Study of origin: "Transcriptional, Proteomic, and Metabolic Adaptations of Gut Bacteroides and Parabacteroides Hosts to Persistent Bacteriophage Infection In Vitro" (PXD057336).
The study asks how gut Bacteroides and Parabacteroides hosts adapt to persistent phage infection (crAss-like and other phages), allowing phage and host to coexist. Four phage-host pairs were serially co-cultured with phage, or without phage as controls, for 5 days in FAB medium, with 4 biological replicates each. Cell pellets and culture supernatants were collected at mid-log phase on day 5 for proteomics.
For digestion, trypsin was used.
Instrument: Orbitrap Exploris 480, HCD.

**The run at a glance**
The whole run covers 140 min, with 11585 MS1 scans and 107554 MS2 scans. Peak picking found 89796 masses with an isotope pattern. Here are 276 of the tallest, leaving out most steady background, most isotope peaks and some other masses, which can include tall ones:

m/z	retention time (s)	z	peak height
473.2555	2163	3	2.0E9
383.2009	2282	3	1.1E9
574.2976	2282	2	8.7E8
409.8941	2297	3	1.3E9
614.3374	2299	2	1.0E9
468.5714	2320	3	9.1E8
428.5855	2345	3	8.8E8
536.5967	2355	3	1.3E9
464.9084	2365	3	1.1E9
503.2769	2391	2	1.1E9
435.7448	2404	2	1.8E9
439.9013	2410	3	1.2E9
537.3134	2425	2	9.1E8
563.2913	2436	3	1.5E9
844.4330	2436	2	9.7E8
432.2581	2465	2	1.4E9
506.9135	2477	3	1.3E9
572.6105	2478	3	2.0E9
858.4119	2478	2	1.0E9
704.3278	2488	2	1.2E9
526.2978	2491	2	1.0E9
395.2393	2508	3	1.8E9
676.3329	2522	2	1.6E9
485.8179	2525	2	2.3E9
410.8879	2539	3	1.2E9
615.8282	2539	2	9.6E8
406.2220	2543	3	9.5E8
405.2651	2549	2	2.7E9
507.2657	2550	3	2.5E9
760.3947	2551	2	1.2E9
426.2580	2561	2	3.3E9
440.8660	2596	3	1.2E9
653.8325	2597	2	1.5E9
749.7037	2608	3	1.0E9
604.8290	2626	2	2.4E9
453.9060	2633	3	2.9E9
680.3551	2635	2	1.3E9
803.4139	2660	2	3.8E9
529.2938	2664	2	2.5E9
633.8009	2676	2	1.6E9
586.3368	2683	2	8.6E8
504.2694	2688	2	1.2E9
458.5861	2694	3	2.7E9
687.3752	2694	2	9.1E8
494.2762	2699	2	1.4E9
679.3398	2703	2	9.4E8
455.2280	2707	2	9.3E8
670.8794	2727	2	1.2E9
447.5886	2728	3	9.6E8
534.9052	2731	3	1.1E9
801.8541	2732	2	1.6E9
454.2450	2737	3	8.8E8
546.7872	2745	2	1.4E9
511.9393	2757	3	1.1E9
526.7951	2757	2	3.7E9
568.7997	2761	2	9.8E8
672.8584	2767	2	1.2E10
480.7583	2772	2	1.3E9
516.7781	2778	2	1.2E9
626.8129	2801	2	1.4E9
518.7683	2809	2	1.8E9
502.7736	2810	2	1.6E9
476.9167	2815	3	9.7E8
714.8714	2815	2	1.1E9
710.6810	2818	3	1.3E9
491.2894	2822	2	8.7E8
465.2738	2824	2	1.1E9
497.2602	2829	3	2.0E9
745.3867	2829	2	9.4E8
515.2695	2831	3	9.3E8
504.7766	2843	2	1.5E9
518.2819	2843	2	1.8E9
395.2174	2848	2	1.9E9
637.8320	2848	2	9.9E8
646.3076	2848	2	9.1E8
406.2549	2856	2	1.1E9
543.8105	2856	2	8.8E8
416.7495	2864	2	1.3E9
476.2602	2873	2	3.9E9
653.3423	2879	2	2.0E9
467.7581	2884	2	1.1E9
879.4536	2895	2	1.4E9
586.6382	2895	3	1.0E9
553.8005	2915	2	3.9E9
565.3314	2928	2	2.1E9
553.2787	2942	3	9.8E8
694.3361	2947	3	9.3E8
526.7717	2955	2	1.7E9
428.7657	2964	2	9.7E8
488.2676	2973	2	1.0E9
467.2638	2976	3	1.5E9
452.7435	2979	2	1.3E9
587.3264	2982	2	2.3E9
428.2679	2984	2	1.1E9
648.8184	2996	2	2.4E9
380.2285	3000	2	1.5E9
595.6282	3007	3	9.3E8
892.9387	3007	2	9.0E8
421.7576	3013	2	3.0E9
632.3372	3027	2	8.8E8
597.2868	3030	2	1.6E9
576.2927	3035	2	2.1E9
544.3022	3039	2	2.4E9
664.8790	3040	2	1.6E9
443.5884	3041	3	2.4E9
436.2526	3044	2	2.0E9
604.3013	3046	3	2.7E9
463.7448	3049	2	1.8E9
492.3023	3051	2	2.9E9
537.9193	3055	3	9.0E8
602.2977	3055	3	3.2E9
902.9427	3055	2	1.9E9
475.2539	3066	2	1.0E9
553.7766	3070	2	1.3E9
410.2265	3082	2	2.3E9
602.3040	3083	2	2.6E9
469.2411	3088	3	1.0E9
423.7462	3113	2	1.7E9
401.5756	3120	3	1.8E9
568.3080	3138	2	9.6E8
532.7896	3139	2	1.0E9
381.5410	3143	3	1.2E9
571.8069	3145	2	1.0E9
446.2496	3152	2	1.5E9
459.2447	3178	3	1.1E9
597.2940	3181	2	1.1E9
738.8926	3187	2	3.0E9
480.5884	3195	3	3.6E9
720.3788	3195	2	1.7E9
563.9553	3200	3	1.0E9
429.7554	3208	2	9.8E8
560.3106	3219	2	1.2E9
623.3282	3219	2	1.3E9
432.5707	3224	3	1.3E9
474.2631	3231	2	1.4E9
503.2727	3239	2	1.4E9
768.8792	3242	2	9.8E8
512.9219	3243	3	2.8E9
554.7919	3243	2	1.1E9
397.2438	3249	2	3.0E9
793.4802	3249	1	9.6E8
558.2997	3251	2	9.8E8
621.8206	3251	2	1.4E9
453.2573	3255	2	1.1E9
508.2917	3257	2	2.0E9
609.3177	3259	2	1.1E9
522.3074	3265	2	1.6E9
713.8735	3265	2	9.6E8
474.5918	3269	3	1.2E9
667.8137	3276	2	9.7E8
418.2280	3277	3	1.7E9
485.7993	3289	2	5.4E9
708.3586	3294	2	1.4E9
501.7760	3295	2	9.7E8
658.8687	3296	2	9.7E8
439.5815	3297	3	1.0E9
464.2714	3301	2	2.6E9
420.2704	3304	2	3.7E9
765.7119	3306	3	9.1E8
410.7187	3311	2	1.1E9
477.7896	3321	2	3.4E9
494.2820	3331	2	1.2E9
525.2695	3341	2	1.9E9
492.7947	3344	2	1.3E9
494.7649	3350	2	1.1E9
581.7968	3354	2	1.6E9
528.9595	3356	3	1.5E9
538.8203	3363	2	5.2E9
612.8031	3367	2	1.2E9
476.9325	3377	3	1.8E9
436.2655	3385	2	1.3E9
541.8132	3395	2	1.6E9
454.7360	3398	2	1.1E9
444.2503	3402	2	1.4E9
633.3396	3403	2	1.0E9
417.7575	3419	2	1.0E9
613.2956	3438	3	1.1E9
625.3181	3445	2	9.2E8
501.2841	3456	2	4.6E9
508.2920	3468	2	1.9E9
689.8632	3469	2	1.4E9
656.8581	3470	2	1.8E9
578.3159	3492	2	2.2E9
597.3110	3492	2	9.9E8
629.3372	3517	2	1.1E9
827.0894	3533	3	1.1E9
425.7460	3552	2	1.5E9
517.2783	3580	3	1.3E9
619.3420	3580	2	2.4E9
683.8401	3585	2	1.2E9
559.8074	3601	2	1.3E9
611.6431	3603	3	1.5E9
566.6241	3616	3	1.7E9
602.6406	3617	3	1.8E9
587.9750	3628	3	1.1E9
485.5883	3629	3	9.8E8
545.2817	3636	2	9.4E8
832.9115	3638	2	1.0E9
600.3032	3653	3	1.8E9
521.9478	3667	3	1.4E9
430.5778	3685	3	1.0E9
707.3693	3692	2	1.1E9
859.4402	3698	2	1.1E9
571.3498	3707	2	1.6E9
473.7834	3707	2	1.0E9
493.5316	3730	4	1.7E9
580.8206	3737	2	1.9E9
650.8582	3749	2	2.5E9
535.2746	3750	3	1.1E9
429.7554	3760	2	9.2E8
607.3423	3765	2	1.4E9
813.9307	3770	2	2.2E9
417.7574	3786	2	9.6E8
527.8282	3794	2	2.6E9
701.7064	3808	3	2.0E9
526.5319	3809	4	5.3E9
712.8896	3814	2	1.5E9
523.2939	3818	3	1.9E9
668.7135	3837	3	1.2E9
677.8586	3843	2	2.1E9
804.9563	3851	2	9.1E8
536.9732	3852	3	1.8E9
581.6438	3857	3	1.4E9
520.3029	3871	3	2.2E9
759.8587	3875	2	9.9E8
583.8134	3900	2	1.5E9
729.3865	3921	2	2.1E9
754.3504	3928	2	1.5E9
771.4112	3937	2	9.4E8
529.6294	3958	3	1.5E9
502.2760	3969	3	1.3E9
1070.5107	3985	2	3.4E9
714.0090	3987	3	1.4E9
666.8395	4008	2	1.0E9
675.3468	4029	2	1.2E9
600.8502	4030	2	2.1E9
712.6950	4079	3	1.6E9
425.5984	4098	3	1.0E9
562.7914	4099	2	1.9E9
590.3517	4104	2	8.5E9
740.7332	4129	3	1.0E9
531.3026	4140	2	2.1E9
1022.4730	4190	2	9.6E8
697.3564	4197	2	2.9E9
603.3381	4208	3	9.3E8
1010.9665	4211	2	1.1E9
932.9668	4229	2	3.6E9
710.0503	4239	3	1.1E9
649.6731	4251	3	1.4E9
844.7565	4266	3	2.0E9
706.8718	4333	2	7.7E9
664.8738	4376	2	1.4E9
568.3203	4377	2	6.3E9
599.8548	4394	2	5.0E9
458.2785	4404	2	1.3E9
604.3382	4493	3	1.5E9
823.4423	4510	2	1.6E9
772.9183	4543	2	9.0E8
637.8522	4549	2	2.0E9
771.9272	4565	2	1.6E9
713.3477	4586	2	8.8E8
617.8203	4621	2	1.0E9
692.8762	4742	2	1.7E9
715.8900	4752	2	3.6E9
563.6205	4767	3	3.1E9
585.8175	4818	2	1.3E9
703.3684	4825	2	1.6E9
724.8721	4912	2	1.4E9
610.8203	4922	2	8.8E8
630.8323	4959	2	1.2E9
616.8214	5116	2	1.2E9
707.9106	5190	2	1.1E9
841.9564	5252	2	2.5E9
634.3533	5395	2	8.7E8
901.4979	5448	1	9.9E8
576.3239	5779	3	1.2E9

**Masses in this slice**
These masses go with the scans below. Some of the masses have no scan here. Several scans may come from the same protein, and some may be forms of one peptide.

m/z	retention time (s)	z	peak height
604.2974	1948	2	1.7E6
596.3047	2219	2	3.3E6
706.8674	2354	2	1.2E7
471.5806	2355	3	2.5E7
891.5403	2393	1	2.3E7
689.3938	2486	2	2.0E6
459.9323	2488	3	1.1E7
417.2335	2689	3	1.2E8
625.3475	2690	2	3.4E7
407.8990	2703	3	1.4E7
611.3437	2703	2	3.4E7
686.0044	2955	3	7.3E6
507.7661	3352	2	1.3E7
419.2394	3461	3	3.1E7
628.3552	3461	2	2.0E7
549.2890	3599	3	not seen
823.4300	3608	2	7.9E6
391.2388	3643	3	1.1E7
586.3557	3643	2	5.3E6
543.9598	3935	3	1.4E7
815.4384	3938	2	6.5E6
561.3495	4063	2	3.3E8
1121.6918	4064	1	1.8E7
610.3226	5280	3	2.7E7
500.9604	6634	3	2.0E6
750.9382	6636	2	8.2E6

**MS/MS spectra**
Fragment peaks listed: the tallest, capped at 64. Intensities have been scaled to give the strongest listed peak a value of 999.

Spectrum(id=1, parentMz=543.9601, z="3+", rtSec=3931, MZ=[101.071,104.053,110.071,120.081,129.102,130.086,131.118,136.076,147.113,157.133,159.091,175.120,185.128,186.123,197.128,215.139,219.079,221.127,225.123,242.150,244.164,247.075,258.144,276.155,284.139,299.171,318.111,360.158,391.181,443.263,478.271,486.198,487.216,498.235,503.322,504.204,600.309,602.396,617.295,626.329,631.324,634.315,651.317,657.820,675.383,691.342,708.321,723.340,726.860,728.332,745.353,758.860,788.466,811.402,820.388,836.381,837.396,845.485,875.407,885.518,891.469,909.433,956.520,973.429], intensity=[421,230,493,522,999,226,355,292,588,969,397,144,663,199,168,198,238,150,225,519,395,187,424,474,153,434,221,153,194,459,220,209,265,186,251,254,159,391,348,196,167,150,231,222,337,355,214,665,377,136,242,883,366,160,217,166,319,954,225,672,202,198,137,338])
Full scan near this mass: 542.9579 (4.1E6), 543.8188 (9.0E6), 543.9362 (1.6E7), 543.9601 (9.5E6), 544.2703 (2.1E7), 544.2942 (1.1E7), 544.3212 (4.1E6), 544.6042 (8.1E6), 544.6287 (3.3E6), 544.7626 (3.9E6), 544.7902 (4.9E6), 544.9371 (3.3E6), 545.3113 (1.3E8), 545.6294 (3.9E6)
Candidate: DMKEIQPWVDKIK
Posterior probability: 99%
Competing matches: none in contention
Peak identities:
ion	m/z
imm Q	101.071
imm M	104.053
y1-H2O	129.102
y1-NH3	130.086
y1	147.113
imm W	159.091
a2	219.079
b2	247.075
y7++	443.263
b4-H2O	486.198
internal PWVD	498.235
y4	503.322
b5	617.295
internal PWVDK	626.329
b6-NH3	728.332
b6	745.353
y6	788.466
y7	885.518

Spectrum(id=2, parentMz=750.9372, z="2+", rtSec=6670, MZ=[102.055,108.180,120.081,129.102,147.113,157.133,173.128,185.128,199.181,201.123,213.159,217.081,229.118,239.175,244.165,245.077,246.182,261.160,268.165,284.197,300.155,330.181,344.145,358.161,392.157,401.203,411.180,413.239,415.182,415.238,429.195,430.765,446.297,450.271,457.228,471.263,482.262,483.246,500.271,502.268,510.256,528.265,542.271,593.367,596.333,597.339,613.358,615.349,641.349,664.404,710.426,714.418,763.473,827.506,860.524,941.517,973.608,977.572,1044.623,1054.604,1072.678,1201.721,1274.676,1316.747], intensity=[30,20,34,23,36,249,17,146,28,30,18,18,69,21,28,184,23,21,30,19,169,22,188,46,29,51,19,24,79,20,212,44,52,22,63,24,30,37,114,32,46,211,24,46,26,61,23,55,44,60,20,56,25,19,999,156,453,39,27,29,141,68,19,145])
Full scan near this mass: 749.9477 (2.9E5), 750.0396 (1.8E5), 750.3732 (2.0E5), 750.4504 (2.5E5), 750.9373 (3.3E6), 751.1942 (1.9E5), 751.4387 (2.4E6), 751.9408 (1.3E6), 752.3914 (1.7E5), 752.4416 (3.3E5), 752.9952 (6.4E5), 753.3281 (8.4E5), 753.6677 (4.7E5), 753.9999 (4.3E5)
Candidate: ALDEVLPVAFSIVK
Posterior probability: 99%
Competing matches: none in contention
Peak identities:
ion	m/z
imm E	102.055
imm F	120.081
y1-H2O	129.102
y1	147.113
a2	157.133
internal SI-CO	173.128
b2	185.128
internal SI	201.123
internal VL	213.159
internal DE-CO	217.081
internal LD	229.118
internal DE	245.077
y2	246.182
internal PVA	268.165
b3	300.155
internal DEV	344.145
internal LDE	358.161
a4	401.203
b4	429.195
y8++	430.765
y4	446.297
internal LDEV	457.228
a5	500.271
internal PVAFS	502.268
b5-H2O	510.256
b5	528.265
y5	593.367
a6	613.358
internal PVAFSI	615.349
b6	641.349
y6	664.404
y7	763.473
y8	860.524
y9	973.608
y10	1072.678
y11	1201.721
y12	1316.747

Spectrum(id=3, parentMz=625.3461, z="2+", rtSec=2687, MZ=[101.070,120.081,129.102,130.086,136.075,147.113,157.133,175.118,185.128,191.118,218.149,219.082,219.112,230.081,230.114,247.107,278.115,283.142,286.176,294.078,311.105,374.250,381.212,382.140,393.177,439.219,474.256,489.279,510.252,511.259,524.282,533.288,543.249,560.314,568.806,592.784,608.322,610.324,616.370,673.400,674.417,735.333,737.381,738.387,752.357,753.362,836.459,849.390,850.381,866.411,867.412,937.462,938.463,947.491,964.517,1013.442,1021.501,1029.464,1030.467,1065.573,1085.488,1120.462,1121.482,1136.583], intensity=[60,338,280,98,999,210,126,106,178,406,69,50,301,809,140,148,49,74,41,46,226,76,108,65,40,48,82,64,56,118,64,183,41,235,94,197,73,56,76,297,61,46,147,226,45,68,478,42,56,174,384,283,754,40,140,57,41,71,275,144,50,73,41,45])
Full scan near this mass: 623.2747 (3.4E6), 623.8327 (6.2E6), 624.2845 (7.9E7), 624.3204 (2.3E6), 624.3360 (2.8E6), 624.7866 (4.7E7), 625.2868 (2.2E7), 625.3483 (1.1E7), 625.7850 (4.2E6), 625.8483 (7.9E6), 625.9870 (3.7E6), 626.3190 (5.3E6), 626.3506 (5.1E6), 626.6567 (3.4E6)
Candidate: LATQYLADAKR
Posterior probability: 99%
Competing matches: none in contention
Peak identities:
ion	m/z
imm Q	101.070
imm Y	136.075
a2	157.133
y1	175.118
b2	185.128
b3	286.176
y3	374.250
internal TQY	393.177
y8-NH3++	474.256
y4	489.279
y9-H2O++	524.282
y9++	533.288
y5	560.314
y10++	568.806
y6	673.400
y7	836.459
b9	947.491
y8	964.517
y9	1065.573
Probably co-isolated: YM[Oxidation]AEGAVEYAK/2 at m/z 624.28, with y1 147.113, y2 218.149, b2 311.105, y3 381.212, b3 382.140, y4 510.252, y7 737.381, y9 937.462

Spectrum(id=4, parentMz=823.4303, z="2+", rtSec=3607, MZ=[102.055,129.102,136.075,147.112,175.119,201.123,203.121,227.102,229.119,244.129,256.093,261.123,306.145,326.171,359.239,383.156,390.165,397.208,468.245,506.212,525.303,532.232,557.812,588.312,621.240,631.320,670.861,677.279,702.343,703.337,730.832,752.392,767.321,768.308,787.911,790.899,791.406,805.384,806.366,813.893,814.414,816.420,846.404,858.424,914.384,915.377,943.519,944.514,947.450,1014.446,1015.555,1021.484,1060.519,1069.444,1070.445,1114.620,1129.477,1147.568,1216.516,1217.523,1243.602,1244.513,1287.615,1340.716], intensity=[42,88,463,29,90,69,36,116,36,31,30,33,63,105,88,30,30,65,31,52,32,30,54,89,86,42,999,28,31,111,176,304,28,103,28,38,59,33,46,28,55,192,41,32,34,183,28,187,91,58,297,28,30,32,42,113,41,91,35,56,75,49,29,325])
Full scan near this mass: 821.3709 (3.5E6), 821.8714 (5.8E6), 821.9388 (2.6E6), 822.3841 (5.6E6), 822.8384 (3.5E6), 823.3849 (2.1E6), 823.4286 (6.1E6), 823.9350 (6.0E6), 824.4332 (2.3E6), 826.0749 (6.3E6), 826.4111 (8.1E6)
Candidate: AAYPEVAKLDNDALR
Posterior probability: 99%
Competing matches: none in contention
Peak identities:
ion	m/z
imm E	102.055
imm Y	136.075
y1	175.119
internal EV-CO	201.123
internal PE	227.102
internal EV	229.119
internal YP	261.123
b3	306.145
internal PEV	326.171
y3	359.239
internal YPE	390.165
internal PEVA	397.208
internal PEVAK	525.303
y10++	557.812
y5	588.312
y12++	670.861
b7	702.343
y6	703.337
y13++	752.392
y14++	787.911
y7	816.420
b9	943.519
y8	944.514
y9	1015.555
y10	1114.620
b12	1287.615
y12	1340.716
Probably co-isolated: EGVDVSITGNSTNPTR/2 at m/z 823.90, with y8 846.404, b9 858.424, y9 947.450, y11 1147.568

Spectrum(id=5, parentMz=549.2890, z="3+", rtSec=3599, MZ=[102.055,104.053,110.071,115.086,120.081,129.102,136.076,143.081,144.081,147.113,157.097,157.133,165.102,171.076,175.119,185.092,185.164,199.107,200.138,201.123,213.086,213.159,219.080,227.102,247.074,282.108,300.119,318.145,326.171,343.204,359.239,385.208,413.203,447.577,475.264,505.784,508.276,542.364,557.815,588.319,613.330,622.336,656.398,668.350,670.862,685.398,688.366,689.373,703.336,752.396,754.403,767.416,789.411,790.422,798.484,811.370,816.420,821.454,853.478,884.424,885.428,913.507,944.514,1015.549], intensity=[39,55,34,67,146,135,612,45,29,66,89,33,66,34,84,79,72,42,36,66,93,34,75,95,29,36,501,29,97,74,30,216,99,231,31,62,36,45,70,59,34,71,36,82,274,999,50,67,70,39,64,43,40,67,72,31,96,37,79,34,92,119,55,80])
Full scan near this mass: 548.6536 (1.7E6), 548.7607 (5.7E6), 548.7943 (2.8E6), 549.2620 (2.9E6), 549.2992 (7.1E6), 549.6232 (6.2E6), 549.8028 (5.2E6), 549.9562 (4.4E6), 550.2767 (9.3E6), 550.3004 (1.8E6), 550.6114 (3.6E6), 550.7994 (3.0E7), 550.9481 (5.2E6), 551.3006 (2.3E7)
The same neutral mass as scan 4, at another charge and at about the same time. Recurring here: that scan's y3, y6, y7, y8, y9, y10++, y12++ and y13++.
Candidate: AAYPEVAKLDNDALR
Posterior probability: 99%
Competing matches: none in contention
Peak identities:
ion	m/z
imm E	102.055
a2	115.086
imm Y	136.076
b2	143.081
y1	175.119
internal PEV	326.171
y3	359.239
y12+++	447.577
y9++	508.276
y10++	557.815
y11-H2O++	613.330
y11++	622.336
y12++	670.862
y6	703.336
y13++	752.396
y7	816.420
y8	944.514
y9	1015.549

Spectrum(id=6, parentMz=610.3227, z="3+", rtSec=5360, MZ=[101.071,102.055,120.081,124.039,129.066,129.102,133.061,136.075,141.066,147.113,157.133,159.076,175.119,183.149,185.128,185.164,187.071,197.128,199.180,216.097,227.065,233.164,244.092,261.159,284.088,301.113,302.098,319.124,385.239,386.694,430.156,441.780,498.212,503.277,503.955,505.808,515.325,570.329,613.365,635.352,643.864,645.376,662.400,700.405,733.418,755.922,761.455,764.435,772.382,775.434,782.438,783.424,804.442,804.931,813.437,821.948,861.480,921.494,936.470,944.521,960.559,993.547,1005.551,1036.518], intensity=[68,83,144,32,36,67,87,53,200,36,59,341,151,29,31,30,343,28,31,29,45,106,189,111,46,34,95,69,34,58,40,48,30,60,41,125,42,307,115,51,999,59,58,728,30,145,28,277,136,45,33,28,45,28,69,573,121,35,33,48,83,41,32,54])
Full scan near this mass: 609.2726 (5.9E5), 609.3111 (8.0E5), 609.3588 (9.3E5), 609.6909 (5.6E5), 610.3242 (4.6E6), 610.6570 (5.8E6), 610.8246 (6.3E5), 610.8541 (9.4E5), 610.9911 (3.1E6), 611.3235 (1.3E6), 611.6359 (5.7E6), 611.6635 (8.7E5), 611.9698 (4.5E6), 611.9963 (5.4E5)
Candidate: GEDQLFEQLRPLVER
Posterior probability: 99%
Competing matches: none in contention
Peak identities:
ion	m/z
imm Q	101.071
imm E	102.055
imm F	120.081
a2	159.076
y1	175.119
b2	187.071
internal DQ-CO	216.097
internal LF-CO	233.164
internal DQ	244.092
internal LF	261.159
b3-H2O	284.088
b3	302.098
y6++	385.239
b4	430.156
y7++	441.780
y8++	505.808
y9++	570.329
y5	613.365
y10-NH3++	635.352
y10++	643.864
y11++	700.405
y12-NH3++	755.922
y12++	764.435
y13-NH3++	813.437
y13++	821.948

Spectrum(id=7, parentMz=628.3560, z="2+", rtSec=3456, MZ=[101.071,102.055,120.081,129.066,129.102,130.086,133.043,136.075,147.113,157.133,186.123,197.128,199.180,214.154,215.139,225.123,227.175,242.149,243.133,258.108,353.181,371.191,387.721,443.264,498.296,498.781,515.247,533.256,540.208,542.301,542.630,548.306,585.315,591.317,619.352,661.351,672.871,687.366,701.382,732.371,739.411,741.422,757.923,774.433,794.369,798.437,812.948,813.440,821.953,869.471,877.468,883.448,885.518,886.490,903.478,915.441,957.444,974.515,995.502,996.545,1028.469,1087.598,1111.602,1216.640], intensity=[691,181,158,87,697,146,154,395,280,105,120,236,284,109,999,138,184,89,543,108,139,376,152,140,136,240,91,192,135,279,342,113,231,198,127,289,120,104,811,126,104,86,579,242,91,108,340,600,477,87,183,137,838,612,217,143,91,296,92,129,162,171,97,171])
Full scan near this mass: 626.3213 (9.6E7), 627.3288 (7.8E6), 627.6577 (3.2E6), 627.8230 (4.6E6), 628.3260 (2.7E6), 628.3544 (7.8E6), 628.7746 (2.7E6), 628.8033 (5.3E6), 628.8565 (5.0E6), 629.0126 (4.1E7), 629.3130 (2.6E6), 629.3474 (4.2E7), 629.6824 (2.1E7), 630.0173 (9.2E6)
Relative to scan 1, this peptide measures about 374.16 Da lighter. Shared peaks include that scan's y1, y7 and y7++. Shifted by that mass: that scan's b5 to 243.133 (b2 here), b6 to 371.191 (b3 here).
Candidate: EIQPWVDKIK
Posterior probability: 90%
Competing matches: none in contention
Peak identities:
ion	m/z
imm Q	101.071
a1	102.055
y1-H2O	129.102
y1-NH3	130.086
y1	147.113
a2	215.139
b2-H2O	225.123
b2	243.133
b3-H2O	353.181
b3	371.191
y7++	443.264
y8-NH3++	498.781
precursor-H2O++	619.352
internal PWVDKI	739.411
y7	885.518
y8-NH3	996.545
Probably co-isolated: LEQIGKELAELKEQEK/3 at m/z 629.01, with y4 533.256, y5 661.351, y6 774.433, b7 798.437, y7 903.478, y8 974.515, y9 1087.598, b10 1111.602, y10 1216.640

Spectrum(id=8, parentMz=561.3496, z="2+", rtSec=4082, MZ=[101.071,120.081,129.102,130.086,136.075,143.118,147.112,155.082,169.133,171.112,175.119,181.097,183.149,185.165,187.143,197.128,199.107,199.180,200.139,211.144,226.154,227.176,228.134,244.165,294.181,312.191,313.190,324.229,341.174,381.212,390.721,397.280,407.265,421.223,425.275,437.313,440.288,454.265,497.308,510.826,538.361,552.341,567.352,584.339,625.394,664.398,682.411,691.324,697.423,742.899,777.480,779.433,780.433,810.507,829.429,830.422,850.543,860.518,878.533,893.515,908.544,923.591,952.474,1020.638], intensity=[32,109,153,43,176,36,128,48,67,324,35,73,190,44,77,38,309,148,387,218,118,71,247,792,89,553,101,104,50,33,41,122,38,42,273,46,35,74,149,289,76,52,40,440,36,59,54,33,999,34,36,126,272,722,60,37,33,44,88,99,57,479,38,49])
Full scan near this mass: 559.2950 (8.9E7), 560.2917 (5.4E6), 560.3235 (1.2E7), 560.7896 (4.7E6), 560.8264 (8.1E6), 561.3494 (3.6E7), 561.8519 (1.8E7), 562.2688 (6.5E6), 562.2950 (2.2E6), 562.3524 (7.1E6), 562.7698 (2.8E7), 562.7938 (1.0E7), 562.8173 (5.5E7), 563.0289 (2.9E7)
Candidate: TPLIISGPVPK
Posterior probability: 99%
Competing matches: none in contention
Peak identities:
ion	m/z
y1-H2O	129.102
y1-NH3	130.086
y1	147.112
internal GP	155.082
internal PV-CO	169.133
a2	171.112
b2-H2O	181.097
internal PL-CO	183.149
internal PV	197.128
b2	199.107
internal LI-CO	199.180
internal PL	211.144
y2-H2O	226.154
internal LI	227.176
y2	244.165
b3-H2O	294.181
b3	312.191
internal PLI	324.229
a4	397.280
b4-H2O	407.265
b4	425.275
internal PLII	437.313
y4	440.288
y5	497.308
y10++	510.826
b5	538.361
precursor-H2O++	552.341
y6	584.339
b6	625.394
b7-H2O	664.398
b7	682.411
y7	697.423
y8	810.507
a9	850.543
b9-H2O	860.518
b9	878.533
y9	923.591
y10	1020.638

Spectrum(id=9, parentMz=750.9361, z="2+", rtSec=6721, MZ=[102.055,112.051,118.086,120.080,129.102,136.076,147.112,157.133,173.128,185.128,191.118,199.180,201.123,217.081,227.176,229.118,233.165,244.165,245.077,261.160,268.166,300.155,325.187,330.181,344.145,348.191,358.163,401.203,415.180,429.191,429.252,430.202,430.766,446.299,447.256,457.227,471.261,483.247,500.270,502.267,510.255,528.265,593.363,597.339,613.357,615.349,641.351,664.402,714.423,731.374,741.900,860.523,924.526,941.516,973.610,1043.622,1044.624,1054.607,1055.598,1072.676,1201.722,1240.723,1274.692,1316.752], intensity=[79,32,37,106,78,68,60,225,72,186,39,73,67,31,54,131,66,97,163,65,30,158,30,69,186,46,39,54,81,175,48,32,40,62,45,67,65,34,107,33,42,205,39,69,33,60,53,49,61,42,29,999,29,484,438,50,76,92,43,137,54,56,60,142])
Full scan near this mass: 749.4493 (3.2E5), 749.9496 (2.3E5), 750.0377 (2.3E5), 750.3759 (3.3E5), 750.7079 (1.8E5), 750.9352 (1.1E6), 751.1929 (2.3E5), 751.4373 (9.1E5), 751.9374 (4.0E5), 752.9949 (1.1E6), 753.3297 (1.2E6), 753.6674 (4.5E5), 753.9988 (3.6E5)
The same precursor as scan 2. Recurring here: scan 2's y5, y6, y8, y8++, y9, y10, y11 and y12.
Candidate: ALDEVLPVAFSIVK
Posterior probability: 99%
Competing matches: none in contention
Peak identities:
ion	m/z
imm E	102.055
imm F	120.080
y1-H2O	129.102
y1	147.112
a2	157.133
internal SI-CO	173.128
b2	185.128
internal SI	201.123
internal DE-CO	217.081
internal LD	229.118
internal DE	245.077
internal PVA	268.166
b3	300.155
internal FSI-H2O	330.181
internal DEV	344.145
internal FSI	348.191
internal LDE	358.163
a4	401.203
b4	429.191
y8++	430.766
y4	446.299
internal LDEV	457.227
a5	500.270
internal PVAFS	502.267
b5-H2O	510.255
b5	528.265
y5	593.363
a6	613.357
internal PVAFSI	615.349
b6	641.351
y6	664.402
y8	860.523
y9	973.610
y10	1072.676
y11	1201.722
y12	1316.752

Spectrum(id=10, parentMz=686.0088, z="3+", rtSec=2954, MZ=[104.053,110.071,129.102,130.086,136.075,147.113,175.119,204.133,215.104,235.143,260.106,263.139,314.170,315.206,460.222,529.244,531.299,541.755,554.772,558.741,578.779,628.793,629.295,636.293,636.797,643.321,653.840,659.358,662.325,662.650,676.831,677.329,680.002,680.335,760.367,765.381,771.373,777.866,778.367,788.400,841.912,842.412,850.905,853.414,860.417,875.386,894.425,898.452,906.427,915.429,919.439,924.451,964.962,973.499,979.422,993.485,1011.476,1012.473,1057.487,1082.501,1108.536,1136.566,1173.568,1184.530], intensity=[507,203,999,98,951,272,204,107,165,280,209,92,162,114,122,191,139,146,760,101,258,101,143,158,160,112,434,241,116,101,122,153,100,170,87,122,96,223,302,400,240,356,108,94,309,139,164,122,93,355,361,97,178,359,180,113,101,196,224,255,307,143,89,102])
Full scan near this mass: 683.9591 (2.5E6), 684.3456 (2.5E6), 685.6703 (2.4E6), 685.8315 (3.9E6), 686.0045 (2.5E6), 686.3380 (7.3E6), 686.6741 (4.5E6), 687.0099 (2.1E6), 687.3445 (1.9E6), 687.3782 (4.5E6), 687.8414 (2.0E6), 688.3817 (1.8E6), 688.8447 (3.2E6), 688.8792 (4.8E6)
Candidate: AGMLKTEEIYMEQNNKR selected as M+1
Posterior probability: 99%
Competing matches: none in contention
Peak identities:
ion	m/z
imm M	104.053
imm Y	136.075
y1	175.119
b3	260.106
y7++	460.222
y4	531.299
y8++	541.755
y5	659.358
precursor-NH3+++	680.002
precursor-NH3+++ iso1	680.335
y6-NH3	771.373
y12++	777.866
y12++ iso1	778.367
y6	788.400
y13++	841.912
b8-H2O	842.412
b8	860.417
y14++	898.452
y7	919.439
b9	973.499
y8	1082.501
b10	1136.566

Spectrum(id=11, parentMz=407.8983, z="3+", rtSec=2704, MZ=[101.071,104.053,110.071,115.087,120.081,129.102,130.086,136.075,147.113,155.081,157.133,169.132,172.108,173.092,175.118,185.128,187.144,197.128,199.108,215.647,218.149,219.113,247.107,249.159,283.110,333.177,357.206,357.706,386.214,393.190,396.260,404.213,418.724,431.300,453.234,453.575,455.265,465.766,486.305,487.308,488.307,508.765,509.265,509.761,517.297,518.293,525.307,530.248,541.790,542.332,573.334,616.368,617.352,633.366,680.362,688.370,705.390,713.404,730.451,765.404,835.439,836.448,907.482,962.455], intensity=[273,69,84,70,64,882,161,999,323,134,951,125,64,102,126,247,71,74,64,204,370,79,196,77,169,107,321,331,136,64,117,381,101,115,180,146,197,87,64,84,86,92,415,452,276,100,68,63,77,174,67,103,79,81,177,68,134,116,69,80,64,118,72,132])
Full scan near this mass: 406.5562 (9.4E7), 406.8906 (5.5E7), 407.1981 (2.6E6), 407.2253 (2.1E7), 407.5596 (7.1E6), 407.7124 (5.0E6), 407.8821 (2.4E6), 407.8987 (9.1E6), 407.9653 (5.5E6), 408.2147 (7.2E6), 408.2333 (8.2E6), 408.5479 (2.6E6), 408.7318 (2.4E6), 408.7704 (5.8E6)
Candidate: KLATQYLADAK
Posterior probability: 99%
Competing matches: none in contention
Peak identities:
ion	m/z
imm Q	101.071
y1-H2O	129.102
y1-NH3	130.086
imm Y	136.075
y1	147.113
y2	218.149
y3	333.177
b4-H2O	396.260
y4	404.213
y5	517.297
b5-NH3	525.307
b5	542.332
y6	680.362
b6-NH3	688.370
b6	705.390

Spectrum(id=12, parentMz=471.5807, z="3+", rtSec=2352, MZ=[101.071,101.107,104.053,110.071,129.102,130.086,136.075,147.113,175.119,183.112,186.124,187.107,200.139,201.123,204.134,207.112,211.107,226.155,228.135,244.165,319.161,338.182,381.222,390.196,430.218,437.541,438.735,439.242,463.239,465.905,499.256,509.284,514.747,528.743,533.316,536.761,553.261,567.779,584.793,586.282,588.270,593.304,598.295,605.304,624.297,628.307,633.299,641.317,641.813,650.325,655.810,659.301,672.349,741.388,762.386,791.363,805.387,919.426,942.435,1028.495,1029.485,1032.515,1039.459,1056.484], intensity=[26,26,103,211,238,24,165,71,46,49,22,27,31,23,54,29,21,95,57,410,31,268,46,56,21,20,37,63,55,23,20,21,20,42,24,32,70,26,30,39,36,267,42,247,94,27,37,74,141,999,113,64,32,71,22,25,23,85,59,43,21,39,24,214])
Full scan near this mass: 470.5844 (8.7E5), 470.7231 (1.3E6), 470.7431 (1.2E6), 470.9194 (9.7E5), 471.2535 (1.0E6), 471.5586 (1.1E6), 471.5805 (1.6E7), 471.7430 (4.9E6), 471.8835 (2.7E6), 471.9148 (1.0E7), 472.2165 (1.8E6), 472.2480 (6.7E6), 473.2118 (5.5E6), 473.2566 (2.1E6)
Candidate: INLRDEYQHPK
Posterior probability: 99%
Competing matches: none in contention
Peak identities:
ion	m/z
imm Q	101.071
imm K	101.107
imm H	110.071
y1-H2O	129.102
y1-NH3	130.086
imm Y	136.075
y1	147.113
a2	200.139
b2-NH3	211.107
y2-H2O	226.155
b2	228.135
y2	244.165
y3	381.222
precursor-NH3+++	465.905
y4	509.284
y8++	536.761
y9-NH3++	584.793
y9++	593.304
y10-H2O++	641.317
y10-NH3++	641.813
y10++	650.325
y5	672.349
b6	741.388
b8	1032.515
Probably co-isolated: GKSEADAMAYADGK/3 at m/z 471.88, with b2 186.124, y2 204.134, y3 319.161, y4 390.196, y5 553.261, y6 624.297, b7 659.301

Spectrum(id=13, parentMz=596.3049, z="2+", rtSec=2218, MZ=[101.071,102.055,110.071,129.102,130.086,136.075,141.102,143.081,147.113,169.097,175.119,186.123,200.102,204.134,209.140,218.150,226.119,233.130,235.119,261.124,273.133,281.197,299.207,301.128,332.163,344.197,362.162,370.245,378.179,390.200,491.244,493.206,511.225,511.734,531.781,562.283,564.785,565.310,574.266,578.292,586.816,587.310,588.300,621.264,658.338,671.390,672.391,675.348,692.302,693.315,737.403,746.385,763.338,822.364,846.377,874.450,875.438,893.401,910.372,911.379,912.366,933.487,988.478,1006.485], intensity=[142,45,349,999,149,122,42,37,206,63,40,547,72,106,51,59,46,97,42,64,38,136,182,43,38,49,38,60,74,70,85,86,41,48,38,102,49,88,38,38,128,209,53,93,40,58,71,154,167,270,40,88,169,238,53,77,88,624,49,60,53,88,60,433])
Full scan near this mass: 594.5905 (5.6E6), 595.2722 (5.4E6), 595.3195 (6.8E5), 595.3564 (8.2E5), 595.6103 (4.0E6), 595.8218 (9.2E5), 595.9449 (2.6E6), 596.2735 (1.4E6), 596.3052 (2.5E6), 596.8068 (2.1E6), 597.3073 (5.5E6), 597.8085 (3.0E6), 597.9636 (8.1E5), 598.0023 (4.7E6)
Candidate: GKIAEMATGEGK
Posterior probability: 99%
Competing matches: none in contention
Peak identities:
ion	m/z
imm E	102.055
y1-H2O	129.102
y1-NH3	130.086
y1	147.113
b2-NH3	169.097
b2	186.123
y2	204.134
y6-NH3++	273.133
b3-H2O	281.197
b3	299.207
b4	370.245
y4	390.200
y5	491.244
y6	562.283
y8	822.364
y9	893.401
b10	988.478
y10	1006.485
Probably co-isolated: KNTPYAAQM[Oxidation]AAQDC[Carbamidomethyl]AK/3 at m/z 595.27, with y2 218.150, y3 378.179, y4 493.206, y5 621.264, b6 675.348, y6 692.302, b7 746.385, y7 763.338, y8 910.372

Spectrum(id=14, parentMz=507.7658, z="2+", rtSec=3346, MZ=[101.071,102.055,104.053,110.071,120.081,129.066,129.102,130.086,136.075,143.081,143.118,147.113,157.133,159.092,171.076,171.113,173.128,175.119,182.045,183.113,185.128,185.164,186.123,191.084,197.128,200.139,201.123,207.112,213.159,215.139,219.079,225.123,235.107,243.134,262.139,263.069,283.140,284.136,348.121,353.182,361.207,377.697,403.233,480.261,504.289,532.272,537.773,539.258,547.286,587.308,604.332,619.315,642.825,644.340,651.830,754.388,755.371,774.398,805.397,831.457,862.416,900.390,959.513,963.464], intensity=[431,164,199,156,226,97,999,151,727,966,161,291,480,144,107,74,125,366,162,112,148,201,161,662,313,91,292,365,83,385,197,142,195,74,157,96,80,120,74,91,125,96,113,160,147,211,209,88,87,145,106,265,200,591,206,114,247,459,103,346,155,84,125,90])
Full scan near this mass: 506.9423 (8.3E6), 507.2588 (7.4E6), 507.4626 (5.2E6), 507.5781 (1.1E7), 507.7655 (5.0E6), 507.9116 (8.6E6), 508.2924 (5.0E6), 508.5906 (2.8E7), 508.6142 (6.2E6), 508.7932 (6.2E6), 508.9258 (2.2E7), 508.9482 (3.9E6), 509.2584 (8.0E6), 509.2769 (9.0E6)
Relative to scan 7, the neutral mass is about 241.18 Da lighter. The peaks in common include scan 7's b2 and y1. Moved by the same mass: that scan's y7 to 644.340 (y5 here).
Candidate: EIQPWVDK
Posterior probability: 99%
Competing matches: none in contention
Peak identities:
ion	m/z
imm Q	101.071
a1	102.055
y1-H2O	129.102
y1-NH3	130.086
y1	147.113
imm W	159.092
a2	215.139
b2-H2O	225.123
b2	243.134
y2	262.139
b3-H2O	353.182
y3	361.207
y6-H2O++	377.697
y4	547.286
y5	644.340
y6-H2O	754.388
y6-NH3	755.371
Probably co-isolated: SMEVDGKEIEIDR/3 at m/z 507.58, with y1 175.119, b2 219.079, b3 348.121, y4 532.272, y6 774.398, y8 959.513

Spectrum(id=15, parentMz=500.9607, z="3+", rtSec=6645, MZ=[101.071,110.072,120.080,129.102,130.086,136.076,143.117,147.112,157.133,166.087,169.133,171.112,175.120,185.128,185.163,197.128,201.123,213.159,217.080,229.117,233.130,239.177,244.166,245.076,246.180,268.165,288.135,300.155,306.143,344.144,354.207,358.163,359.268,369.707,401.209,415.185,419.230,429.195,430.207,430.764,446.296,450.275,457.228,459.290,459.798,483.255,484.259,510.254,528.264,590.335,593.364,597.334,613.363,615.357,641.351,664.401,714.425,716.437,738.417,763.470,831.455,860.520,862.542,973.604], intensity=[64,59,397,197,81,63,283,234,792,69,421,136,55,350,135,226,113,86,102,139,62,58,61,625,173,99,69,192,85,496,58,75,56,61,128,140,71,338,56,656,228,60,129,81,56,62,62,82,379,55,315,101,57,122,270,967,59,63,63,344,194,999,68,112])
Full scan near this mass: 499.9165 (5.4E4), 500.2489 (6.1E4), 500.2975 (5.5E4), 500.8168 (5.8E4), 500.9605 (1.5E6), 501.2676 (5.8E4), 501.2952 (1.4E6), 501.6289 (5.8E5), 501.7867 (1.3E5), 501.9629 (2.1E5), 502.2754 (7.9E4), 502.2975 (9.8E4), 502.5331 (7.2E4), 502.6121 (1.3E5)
Candidate: ALEDVLPVAFSIVK
Posterior probability: 50%
Competing matches: ALDEVLPVAFSIVK (prob. 40%)
The fragments do not clearly separate these candidates.
Peak identities under the best match:
ion	m/z
imm F	120.080
y1-H2O	129.102
y1-NH3	130.086
internal VA-CO	143.117
y1	147.112
a2	157.133
internal PV-CO	169.133
internal VA	171.112
b2	185.128
internal VL-CO	185.163
internal PV	197.128
internal SI	201.123
internal VL	213.159
internal ED-CO	217.080
internal ED	245.076
y2	246.180
internal PVA	268.165
internal AFS-H2O	288.135
internal AFS	306.143
internal EDV	344.144
y3	359.268
internal AFSI	419.230
b4	429.195
y8++	430.764
y4	446.296
internal LEDV	457.228
b5-H2O	510.254
b5	528.264
y5	593.364
b6	641.351
y6	664.401
y7	763.470
y8	860.520
y9	973.604

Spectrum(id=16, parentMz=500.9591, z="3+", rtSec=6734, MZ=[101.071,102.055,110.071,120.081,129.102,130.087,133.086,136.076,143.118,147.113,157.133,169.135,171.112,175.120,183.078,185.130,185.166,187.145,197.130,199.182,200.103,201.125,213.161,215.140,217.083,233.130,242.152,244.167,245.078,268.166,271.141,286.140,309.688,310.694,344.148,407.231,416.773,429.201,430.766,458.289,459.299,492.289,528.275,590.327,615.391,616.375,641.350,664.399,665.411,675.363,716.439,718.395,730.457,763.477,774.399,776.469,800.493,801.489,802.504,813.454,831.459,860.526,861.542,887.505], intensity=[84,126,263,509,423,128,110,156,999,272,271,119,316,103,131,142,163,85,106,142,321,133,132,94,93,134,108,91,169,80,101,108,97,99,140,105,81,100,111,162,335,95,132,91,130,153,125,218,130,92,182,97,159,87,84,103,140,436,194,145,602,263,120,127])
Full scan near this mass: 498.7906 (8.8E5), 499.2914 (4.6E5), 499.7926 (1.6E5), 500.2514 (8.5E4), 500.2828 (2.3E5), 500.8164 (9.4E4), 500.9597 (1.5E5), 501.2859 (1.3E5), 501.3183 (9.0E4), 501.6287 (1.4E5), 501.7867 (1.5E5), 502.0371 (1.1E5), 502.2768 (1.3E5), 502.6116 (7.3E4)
Candidate: ALEDVLPVAFSIVK
Posterior probability: 85%
Competing matches: none in contention
Peak identities:
ion	m/z
imm E	102.055
imm F	120.081
y1-H2O	129.102
y1-NH3	130.087
y1	147.113
a2	157.133
b2	185.130
y4-NH3++	215.140
internal PVA	268.166
internal EDV	344.148
b4	429.201
y8++	430.766
b5	528.275
b6	641.350
y6	664.399
y7	763.477
y8	860.526

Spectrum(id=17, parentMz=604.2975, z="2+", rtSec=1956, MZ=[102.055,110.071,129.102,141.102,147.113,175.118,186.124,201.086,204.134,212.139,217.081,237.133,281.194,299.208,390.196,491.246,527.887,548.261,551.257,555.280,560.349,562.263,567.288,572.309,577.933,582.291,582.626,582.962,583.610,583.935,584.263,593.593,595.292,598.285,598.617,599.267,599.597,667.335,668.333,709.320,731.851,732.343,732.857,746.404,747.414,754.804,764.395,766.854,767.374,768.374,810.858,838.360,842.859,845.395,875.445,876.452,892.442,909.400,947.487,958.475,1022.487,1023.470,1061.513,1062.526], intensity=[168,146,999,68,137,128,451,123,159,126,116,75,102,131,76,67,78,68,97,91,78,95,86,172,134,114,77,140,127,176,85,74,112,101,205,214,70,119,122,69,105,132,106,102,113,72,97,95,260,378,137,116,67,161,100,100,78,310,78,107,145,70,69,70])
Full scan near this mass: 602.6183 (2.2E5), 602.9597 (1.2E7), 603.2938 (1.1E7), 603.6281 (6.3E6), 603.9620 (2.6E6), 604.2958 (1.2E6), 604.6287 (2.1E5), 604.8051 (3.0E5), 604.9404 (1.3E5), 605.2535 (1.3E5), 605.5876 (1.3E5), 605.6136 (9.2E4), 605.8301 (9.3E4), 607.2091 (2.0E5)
Compared with scan 13, the neutral mass is about 15.99 Da heavier. The peaks in common include that scan's b2, b3, y1, y2, y4 and y5. Shifted by that mass: that scan's y8 to 838.360, y9 to 909.400, y10 to 1022.487.
Candidate: GKIAEM[Oxidation]ATGEGK
Posterior probability: 90%
Competing matches: none in contention
Peak identities:
ion	m/z
imm E	102.055
y1-H2O	129.102
y1	147.113
b2	186.124
y2	204.134
b3-H2O	281.194
b3	299.208
y4	390.196
y5	491.246
precursor-H2O++	595.292
y7	709.320
y8	838.360
y9-CH4SO	845.395
y9	909.400
y10	1022.487

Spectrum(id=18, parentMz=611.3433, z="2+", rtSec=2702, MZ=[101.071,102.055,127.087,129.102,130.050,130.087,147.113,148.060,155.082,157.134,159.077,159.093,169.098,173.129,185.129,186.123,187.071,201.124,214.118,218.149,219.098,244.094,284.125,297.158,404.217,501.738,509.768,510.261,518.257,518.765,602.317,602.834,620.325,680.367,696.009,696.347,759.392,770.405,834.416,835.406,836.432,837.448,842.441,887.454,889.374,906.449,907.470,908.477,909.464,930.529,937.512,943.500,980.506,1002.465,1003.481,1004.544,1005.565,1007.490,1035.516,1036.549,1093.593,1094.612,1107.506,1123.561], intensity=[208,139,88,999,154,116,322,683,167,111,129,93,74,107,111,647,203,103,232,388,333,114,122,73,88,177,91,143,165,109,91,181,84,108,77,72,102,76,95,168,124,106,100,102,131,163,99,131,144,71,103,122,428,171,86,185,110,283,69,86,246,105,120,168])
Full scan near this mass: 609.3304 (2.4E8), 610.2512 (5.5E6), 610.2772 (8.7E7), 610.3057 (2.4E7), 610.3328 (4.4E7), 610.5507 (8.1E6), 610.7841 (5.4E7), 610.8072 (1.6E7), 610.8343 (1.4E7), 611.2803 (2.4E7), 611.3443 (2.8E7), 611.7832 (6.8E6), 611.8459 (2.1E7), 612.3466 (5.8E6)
The same neutral mass as scan 11, at another charge and at about the same time. The peaks in common include that scan's y1, y2, y4 and y6.
Candidate: KLATQYLADAK
Posterior probability: 99%
Competing matches: none in contention
Peak identities:
ion	m/z
imm Q	101.071
y1-H2O	129.102
y1-NH3	130.087
y1	147.113
y2-NH3	201.124
y2	218.149
y4	404.217
precursor-NH3++	602.834
y6	680.367
y8	909.464
y9	980.506
b9	1004.544
y10	1093.593

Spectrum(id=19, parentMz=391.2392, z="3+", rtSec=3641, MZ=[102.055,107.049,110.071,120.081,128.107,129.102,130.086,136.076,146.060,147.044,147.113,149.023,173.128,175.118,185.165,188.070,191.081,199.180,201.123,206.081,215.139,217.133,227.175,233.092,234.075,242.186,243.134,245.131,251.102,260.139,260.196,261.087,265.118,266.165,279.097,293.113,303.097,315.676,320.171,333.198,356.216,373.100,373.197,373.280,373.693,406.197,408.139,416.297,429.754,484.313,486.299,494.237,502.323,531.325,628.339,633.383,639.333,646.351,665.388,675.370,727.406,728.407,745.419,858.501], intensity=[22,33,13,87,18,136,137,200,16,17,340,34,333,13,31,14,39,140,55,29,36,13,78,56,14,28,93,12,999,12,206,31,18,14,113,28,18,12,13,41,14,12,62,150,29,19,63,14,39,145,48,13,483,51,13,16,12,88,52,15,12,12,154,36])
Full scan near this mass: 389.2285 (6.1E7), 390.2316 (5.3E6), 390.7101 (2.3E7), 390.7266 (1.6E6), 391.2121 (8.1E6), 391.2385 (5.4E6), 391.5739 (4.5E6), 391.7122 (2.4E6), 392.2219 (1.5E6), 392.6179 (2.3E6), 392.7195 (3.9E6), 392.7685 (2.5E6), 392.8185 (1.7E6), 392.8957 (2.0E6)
Candidate: SILLVDDRIK
Posterior probability: 99%
Competing matches: none in contention
Peak identities:
ion	m/z
y1-H2O	129.102
y1-NH3	130.086
y1	147.113
a2	173.128
b2	201.123
y2-H2O	242.186
y2	260.196
y4++	266.165
y3	416.297
y7++	429.754
y8++	486.299
y4	531.325
y5-H2O	628.339
y5	646.351
y6-H2O	727.406
y6	745.419
y7	858.501

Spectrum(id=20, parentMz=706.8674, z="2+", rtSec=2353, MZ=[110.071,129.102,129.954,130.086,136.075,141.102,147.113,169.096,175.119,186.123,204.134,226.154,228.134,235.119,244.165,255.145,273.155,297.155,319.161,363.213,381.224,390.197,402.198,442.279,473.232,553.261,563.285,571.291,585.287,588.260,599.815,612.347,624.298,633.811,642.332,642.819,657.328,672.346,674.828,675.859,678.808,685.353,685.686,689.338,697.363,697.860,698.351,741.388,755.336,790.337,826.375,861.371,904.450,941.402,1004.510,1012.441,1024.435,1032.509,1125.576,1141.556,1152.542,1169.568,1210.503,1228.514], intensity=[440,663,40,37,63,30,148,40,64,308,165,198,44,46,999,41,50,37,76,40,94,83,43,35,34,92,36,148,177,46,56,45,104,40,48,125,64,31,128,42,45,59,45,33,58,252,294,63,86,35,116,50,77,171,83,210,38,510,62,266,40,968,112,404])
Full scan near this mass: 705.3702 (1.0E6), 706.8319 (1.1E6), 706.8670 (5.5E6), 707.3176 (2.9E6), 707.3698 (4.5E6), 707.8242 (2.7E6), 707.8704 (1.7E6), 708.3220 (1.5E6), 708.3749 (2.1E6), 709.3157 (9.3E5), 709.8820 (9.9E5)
Same neutral mass as scan 12, at another charge and at about the same time. The peaks in common include scan 12's b2, b6, b8, y1, y2, y3 and y5.
Candidate: INLRDEYQHPK
Posterior probability: 99%
Competing matches: none in contention
Peak identities:
ion	m/z
imm H	110.071
y1-H2O	129.102
y1-NH3	130.086
imm Y	136.075
y1	147.113
y2-H2O	226.154
b2	228.134
internal HP	235.119
y2	244.165
y3-H2O	363.213
y3	381.224
b9++	585.287
b5	612.347
b10++	633.811
y5	672.346
precursor-H2O++	697.860
precursor-NH3++	698.351
b6	741.388
b7	904.450
a8	1004.510
b8	1032.509
b9-NH3	1152.542
b9	1169.568
Probably co-isolated: GKSEADAMAYADGK/2 at m/z 707.32, with b2 186.123, y2 204.134, b3 273.155, y3 319.161, y4 390.197, b4 402.198, b5 473.232, y5 553.261, b6 588.260, y6 624.298, y7 755.336, b8 790.337, y8 826.375, b9 861.371, y9 941.402, y10 1012.441, b10 1024.435, b12 1210.503, y12 1228.514

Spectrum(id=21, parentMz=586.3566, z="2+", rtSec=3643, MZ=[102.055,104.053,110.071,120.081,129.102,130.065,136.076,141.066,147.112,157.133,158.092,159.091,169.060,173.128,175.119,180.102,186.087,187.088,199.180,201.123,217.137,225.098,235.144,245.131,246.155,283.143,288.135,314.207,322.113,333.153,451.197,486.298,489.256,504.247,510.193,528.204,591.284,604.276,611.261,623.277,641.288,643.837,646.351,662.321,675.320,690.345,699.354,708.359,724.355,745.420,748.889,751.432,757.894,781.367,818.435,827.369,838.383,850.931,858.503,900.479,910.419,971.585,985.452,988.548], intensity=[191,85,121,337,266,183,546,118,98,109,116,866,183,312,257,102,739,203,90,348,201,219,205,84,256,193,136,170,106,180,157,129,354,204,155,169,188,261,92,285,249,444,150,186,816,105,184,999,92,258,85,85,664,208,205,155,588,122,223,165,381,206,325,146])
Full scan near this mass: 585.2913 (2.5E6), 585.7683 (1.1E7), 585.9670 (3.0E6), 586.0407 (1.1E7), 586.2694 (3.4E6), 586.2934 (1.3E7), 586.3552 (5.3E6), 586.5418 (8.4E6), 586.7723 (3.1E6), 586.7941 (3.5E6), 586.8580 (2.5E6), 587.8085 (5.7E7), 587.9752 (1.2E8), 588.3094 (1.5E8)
Same neutral mass as scan 19, in a different charge state and at about the same time. Recurring here: that scan's b2, y1, y5, y6, y7 and y8++.
Candidate: SILLVDDRIK
Posterior probability: 90%
Competing matches: none in contention
Peak identities:
ion	m/z
y1-H2O	129.102
y1	147.112
a2	173.128
b2	201.123
b3	314.207
y8++	486.298
y5	646.351
y6	745.420
y7	858.503
y8	971.585
Probably co-isolated: SHSESIWVETERPISVEEAR/4 at m/z 586.04, with y1 175.119, b2 225.098, y2 246.155, b5 528.204, b6 641.288, y6 690.345, b7 827.369, y8 900.479

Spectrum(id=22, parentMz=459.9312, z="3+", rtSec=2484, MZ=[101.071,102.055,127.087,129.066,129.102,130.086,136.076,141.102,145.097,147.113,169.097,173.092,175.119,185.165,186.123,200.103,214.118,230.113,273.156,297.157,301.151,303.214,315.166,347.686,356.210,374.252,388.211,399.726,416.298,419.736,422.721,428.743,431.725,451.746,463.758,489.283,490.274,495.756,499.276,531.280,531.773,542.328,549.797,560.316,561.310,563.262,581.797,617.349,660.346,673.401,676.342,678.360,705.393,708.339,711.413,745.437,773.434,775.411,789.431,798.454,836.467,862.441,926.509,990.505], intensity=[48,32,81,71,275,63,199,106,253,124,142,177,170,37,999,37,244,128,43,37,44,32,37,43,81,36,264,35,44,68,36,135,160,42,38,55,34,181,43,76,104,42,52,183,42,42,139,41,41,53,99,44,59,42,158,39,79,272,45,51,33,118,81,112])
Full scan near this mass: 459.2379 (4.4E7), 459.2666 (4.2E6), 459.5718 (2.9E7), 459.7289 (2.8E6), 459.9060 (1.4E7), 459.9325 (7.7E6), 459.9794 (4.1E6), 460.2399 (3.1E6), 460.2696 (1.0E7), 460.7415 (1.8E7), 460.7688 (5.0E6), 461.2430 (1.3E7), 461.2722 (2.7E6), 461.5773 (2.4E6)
Compared with scan 3, the neutral mass is about 128.09 Da heavier. The peaks in common include scan 3's y1, y3, y4, y5, y6 and y7.
Candidate: KLATQYLADAKR
Posterior probability: 90%
Competing matches: none in contention
Peak identities:
ion	m/z
imm Q	101.071
imm Y	136.076
y1	175.119
y2	303.214
y3	374.252
y4	489.283
b5	542.328
y5	560.316
y6	673.401
b6	705.393
y7	836.467
Probably co-isolated: NVTAGASPM[Oxidation]DIKR/3 at m/z 459.24, with b2 214.118, b3 315.166, y3 416.298, y5 678.360, y6 775.411, y7 862.441, y9 990.505

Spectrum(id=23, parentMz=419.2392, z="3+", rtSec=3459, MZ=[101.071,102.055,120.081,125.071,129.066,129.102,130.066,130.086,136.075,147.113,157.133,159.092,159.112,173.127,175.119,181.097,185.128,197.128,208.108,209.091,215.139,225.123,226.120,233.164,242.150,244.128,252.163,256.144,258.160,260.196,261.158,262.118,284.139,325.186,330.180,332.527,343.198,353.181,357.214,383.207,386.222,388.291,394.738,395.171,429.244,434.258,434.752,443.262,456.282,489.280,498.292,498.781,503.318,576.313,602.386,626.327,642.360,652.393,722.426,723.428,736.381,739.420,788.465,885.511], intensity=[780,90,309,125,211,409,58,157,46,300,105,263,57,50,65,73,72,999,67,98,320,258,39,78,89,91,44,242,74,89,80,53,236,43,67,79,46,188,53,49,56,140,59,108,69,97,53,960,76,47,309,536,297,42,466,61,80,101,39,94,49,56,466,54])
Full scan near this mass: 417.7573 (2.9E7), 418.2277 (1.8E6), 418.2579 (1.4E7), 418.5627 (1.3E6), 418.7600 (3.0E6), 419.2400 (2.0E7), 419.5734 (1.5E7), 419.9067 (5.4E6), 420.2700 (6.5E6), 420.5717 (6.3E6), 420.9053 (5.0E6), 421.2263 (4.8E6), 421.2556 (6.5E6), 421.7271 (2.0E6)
The same neutral mass as scan 7, at another charge and at about the same time. The peaks in common include that scan's y1, y7 and y7++.
Candidate: EIQPWVDKIK
Posterior probability: 99%
Competing matches: none in contention
Peak identities:
ion	m/z
imm Q	101.071
a1	102.055
y1-H2O	129.102
y1-NH3	130.086
y1	147.113
imm W	159.092
a2	215.139
b2-H2O	225.123
internal QP	226.120
internal IQ	242.150
internal DK	244.128
y4++	252.163
internal PW-CO	256.144
y2	260.196
internal PW	284.139
a3	343.198
b3-H2O	353.181
internal DKI	357.214
internal PWV	383.207
y6-NH3++	386.222
y3	388.291
y6++	394.738
y7-H2O++	434.258
y7-NH3++	434.752
y7++	443.262
internal VDKI	456.282
y8-NH3++	498.781
y4	503.318
y5	602.386
internal PWVDK	626.327
y6	788.465
y7	885.511

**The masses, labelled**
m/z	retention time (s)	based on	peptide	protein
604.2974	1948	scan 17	GKIAEM[Oxidation]ATGEGK	secA
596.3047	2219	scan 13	GKIAEMATGEGK	secA
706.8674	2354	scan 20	INLRDEYQHPK	Phosphoribosyltransferase (A0A415AQ24)
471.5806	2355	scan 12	INLRDEYQHPK	Phosphoribosyltransferase (A0A415AQ24)
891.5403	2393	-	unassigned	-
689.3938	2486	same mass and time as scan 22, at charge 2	KLATQYLADAKR	secA
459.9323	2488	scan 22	KLATQYLADAKR	secA
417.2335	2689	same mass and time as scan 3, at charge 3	LATQYLADAKR	secA
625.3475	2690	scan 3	LATQYLADAKR	secA
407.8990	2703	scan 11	KLATQYLADAK	secA
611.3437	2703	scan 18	KLATQYLADAK	secA
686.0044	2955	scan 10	AGMLKTEEIYMEQNNKR selected as M+1	secA
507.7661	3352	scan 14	EIQPWVDK	secA
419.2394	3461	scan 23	EIQPWVDKIK	secA
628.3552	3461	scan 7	EIQPWVDKIK	secA
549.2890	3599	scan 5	AAYPEVAKLDNDALR	secA
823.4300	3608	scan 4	AAYPEVAKLDNDALR	secA
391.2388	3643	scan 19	SILLVDDRIK	Phosphoribosyltransferase (A0A415AQ24)
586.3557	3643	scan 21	SILLVDDRIK	Phosphoribosyltransferase (A0A415AQ24)
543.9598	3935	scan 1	DMKEIQPWVDKIK	secA
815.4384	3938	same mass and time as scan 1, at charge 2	DMKEIQPWVDKIK	secA
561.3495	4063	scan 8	TPLIISGPVPK	secA
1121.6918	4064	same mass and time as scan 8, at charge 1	TPLIISGPVPK	secA
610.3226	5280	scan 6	GEDQLFEQLRPLVER	secA
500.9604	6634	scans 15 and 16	ALEDVLPVAFSIVK	-
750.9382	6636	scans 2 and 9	ALDEVLPVAFSIVK	secA

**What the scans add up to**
- Scans 1, 2, 3, 4, 5, 6, 7, 8, 9, 10, 11, 13, 14, 17, 18, 22 and 23: 12 peptides of Protein translocase subunit SecA (secA, A0AAQ0LVM8, Bacteroides intestinalis). These scans cover residues 18-45, 102-115, 185-196, 310-335, 342-353 and 394-410 of its 1098 residues.
- Scans 12, 19, 20 and 21: 2 peptides of Phosphoribosyltransferase (EAJ06_21280, A0A415AQ24, Bacteroides intestinalis). These scans cover residues 51-61 and 79-88 of its 131 residues.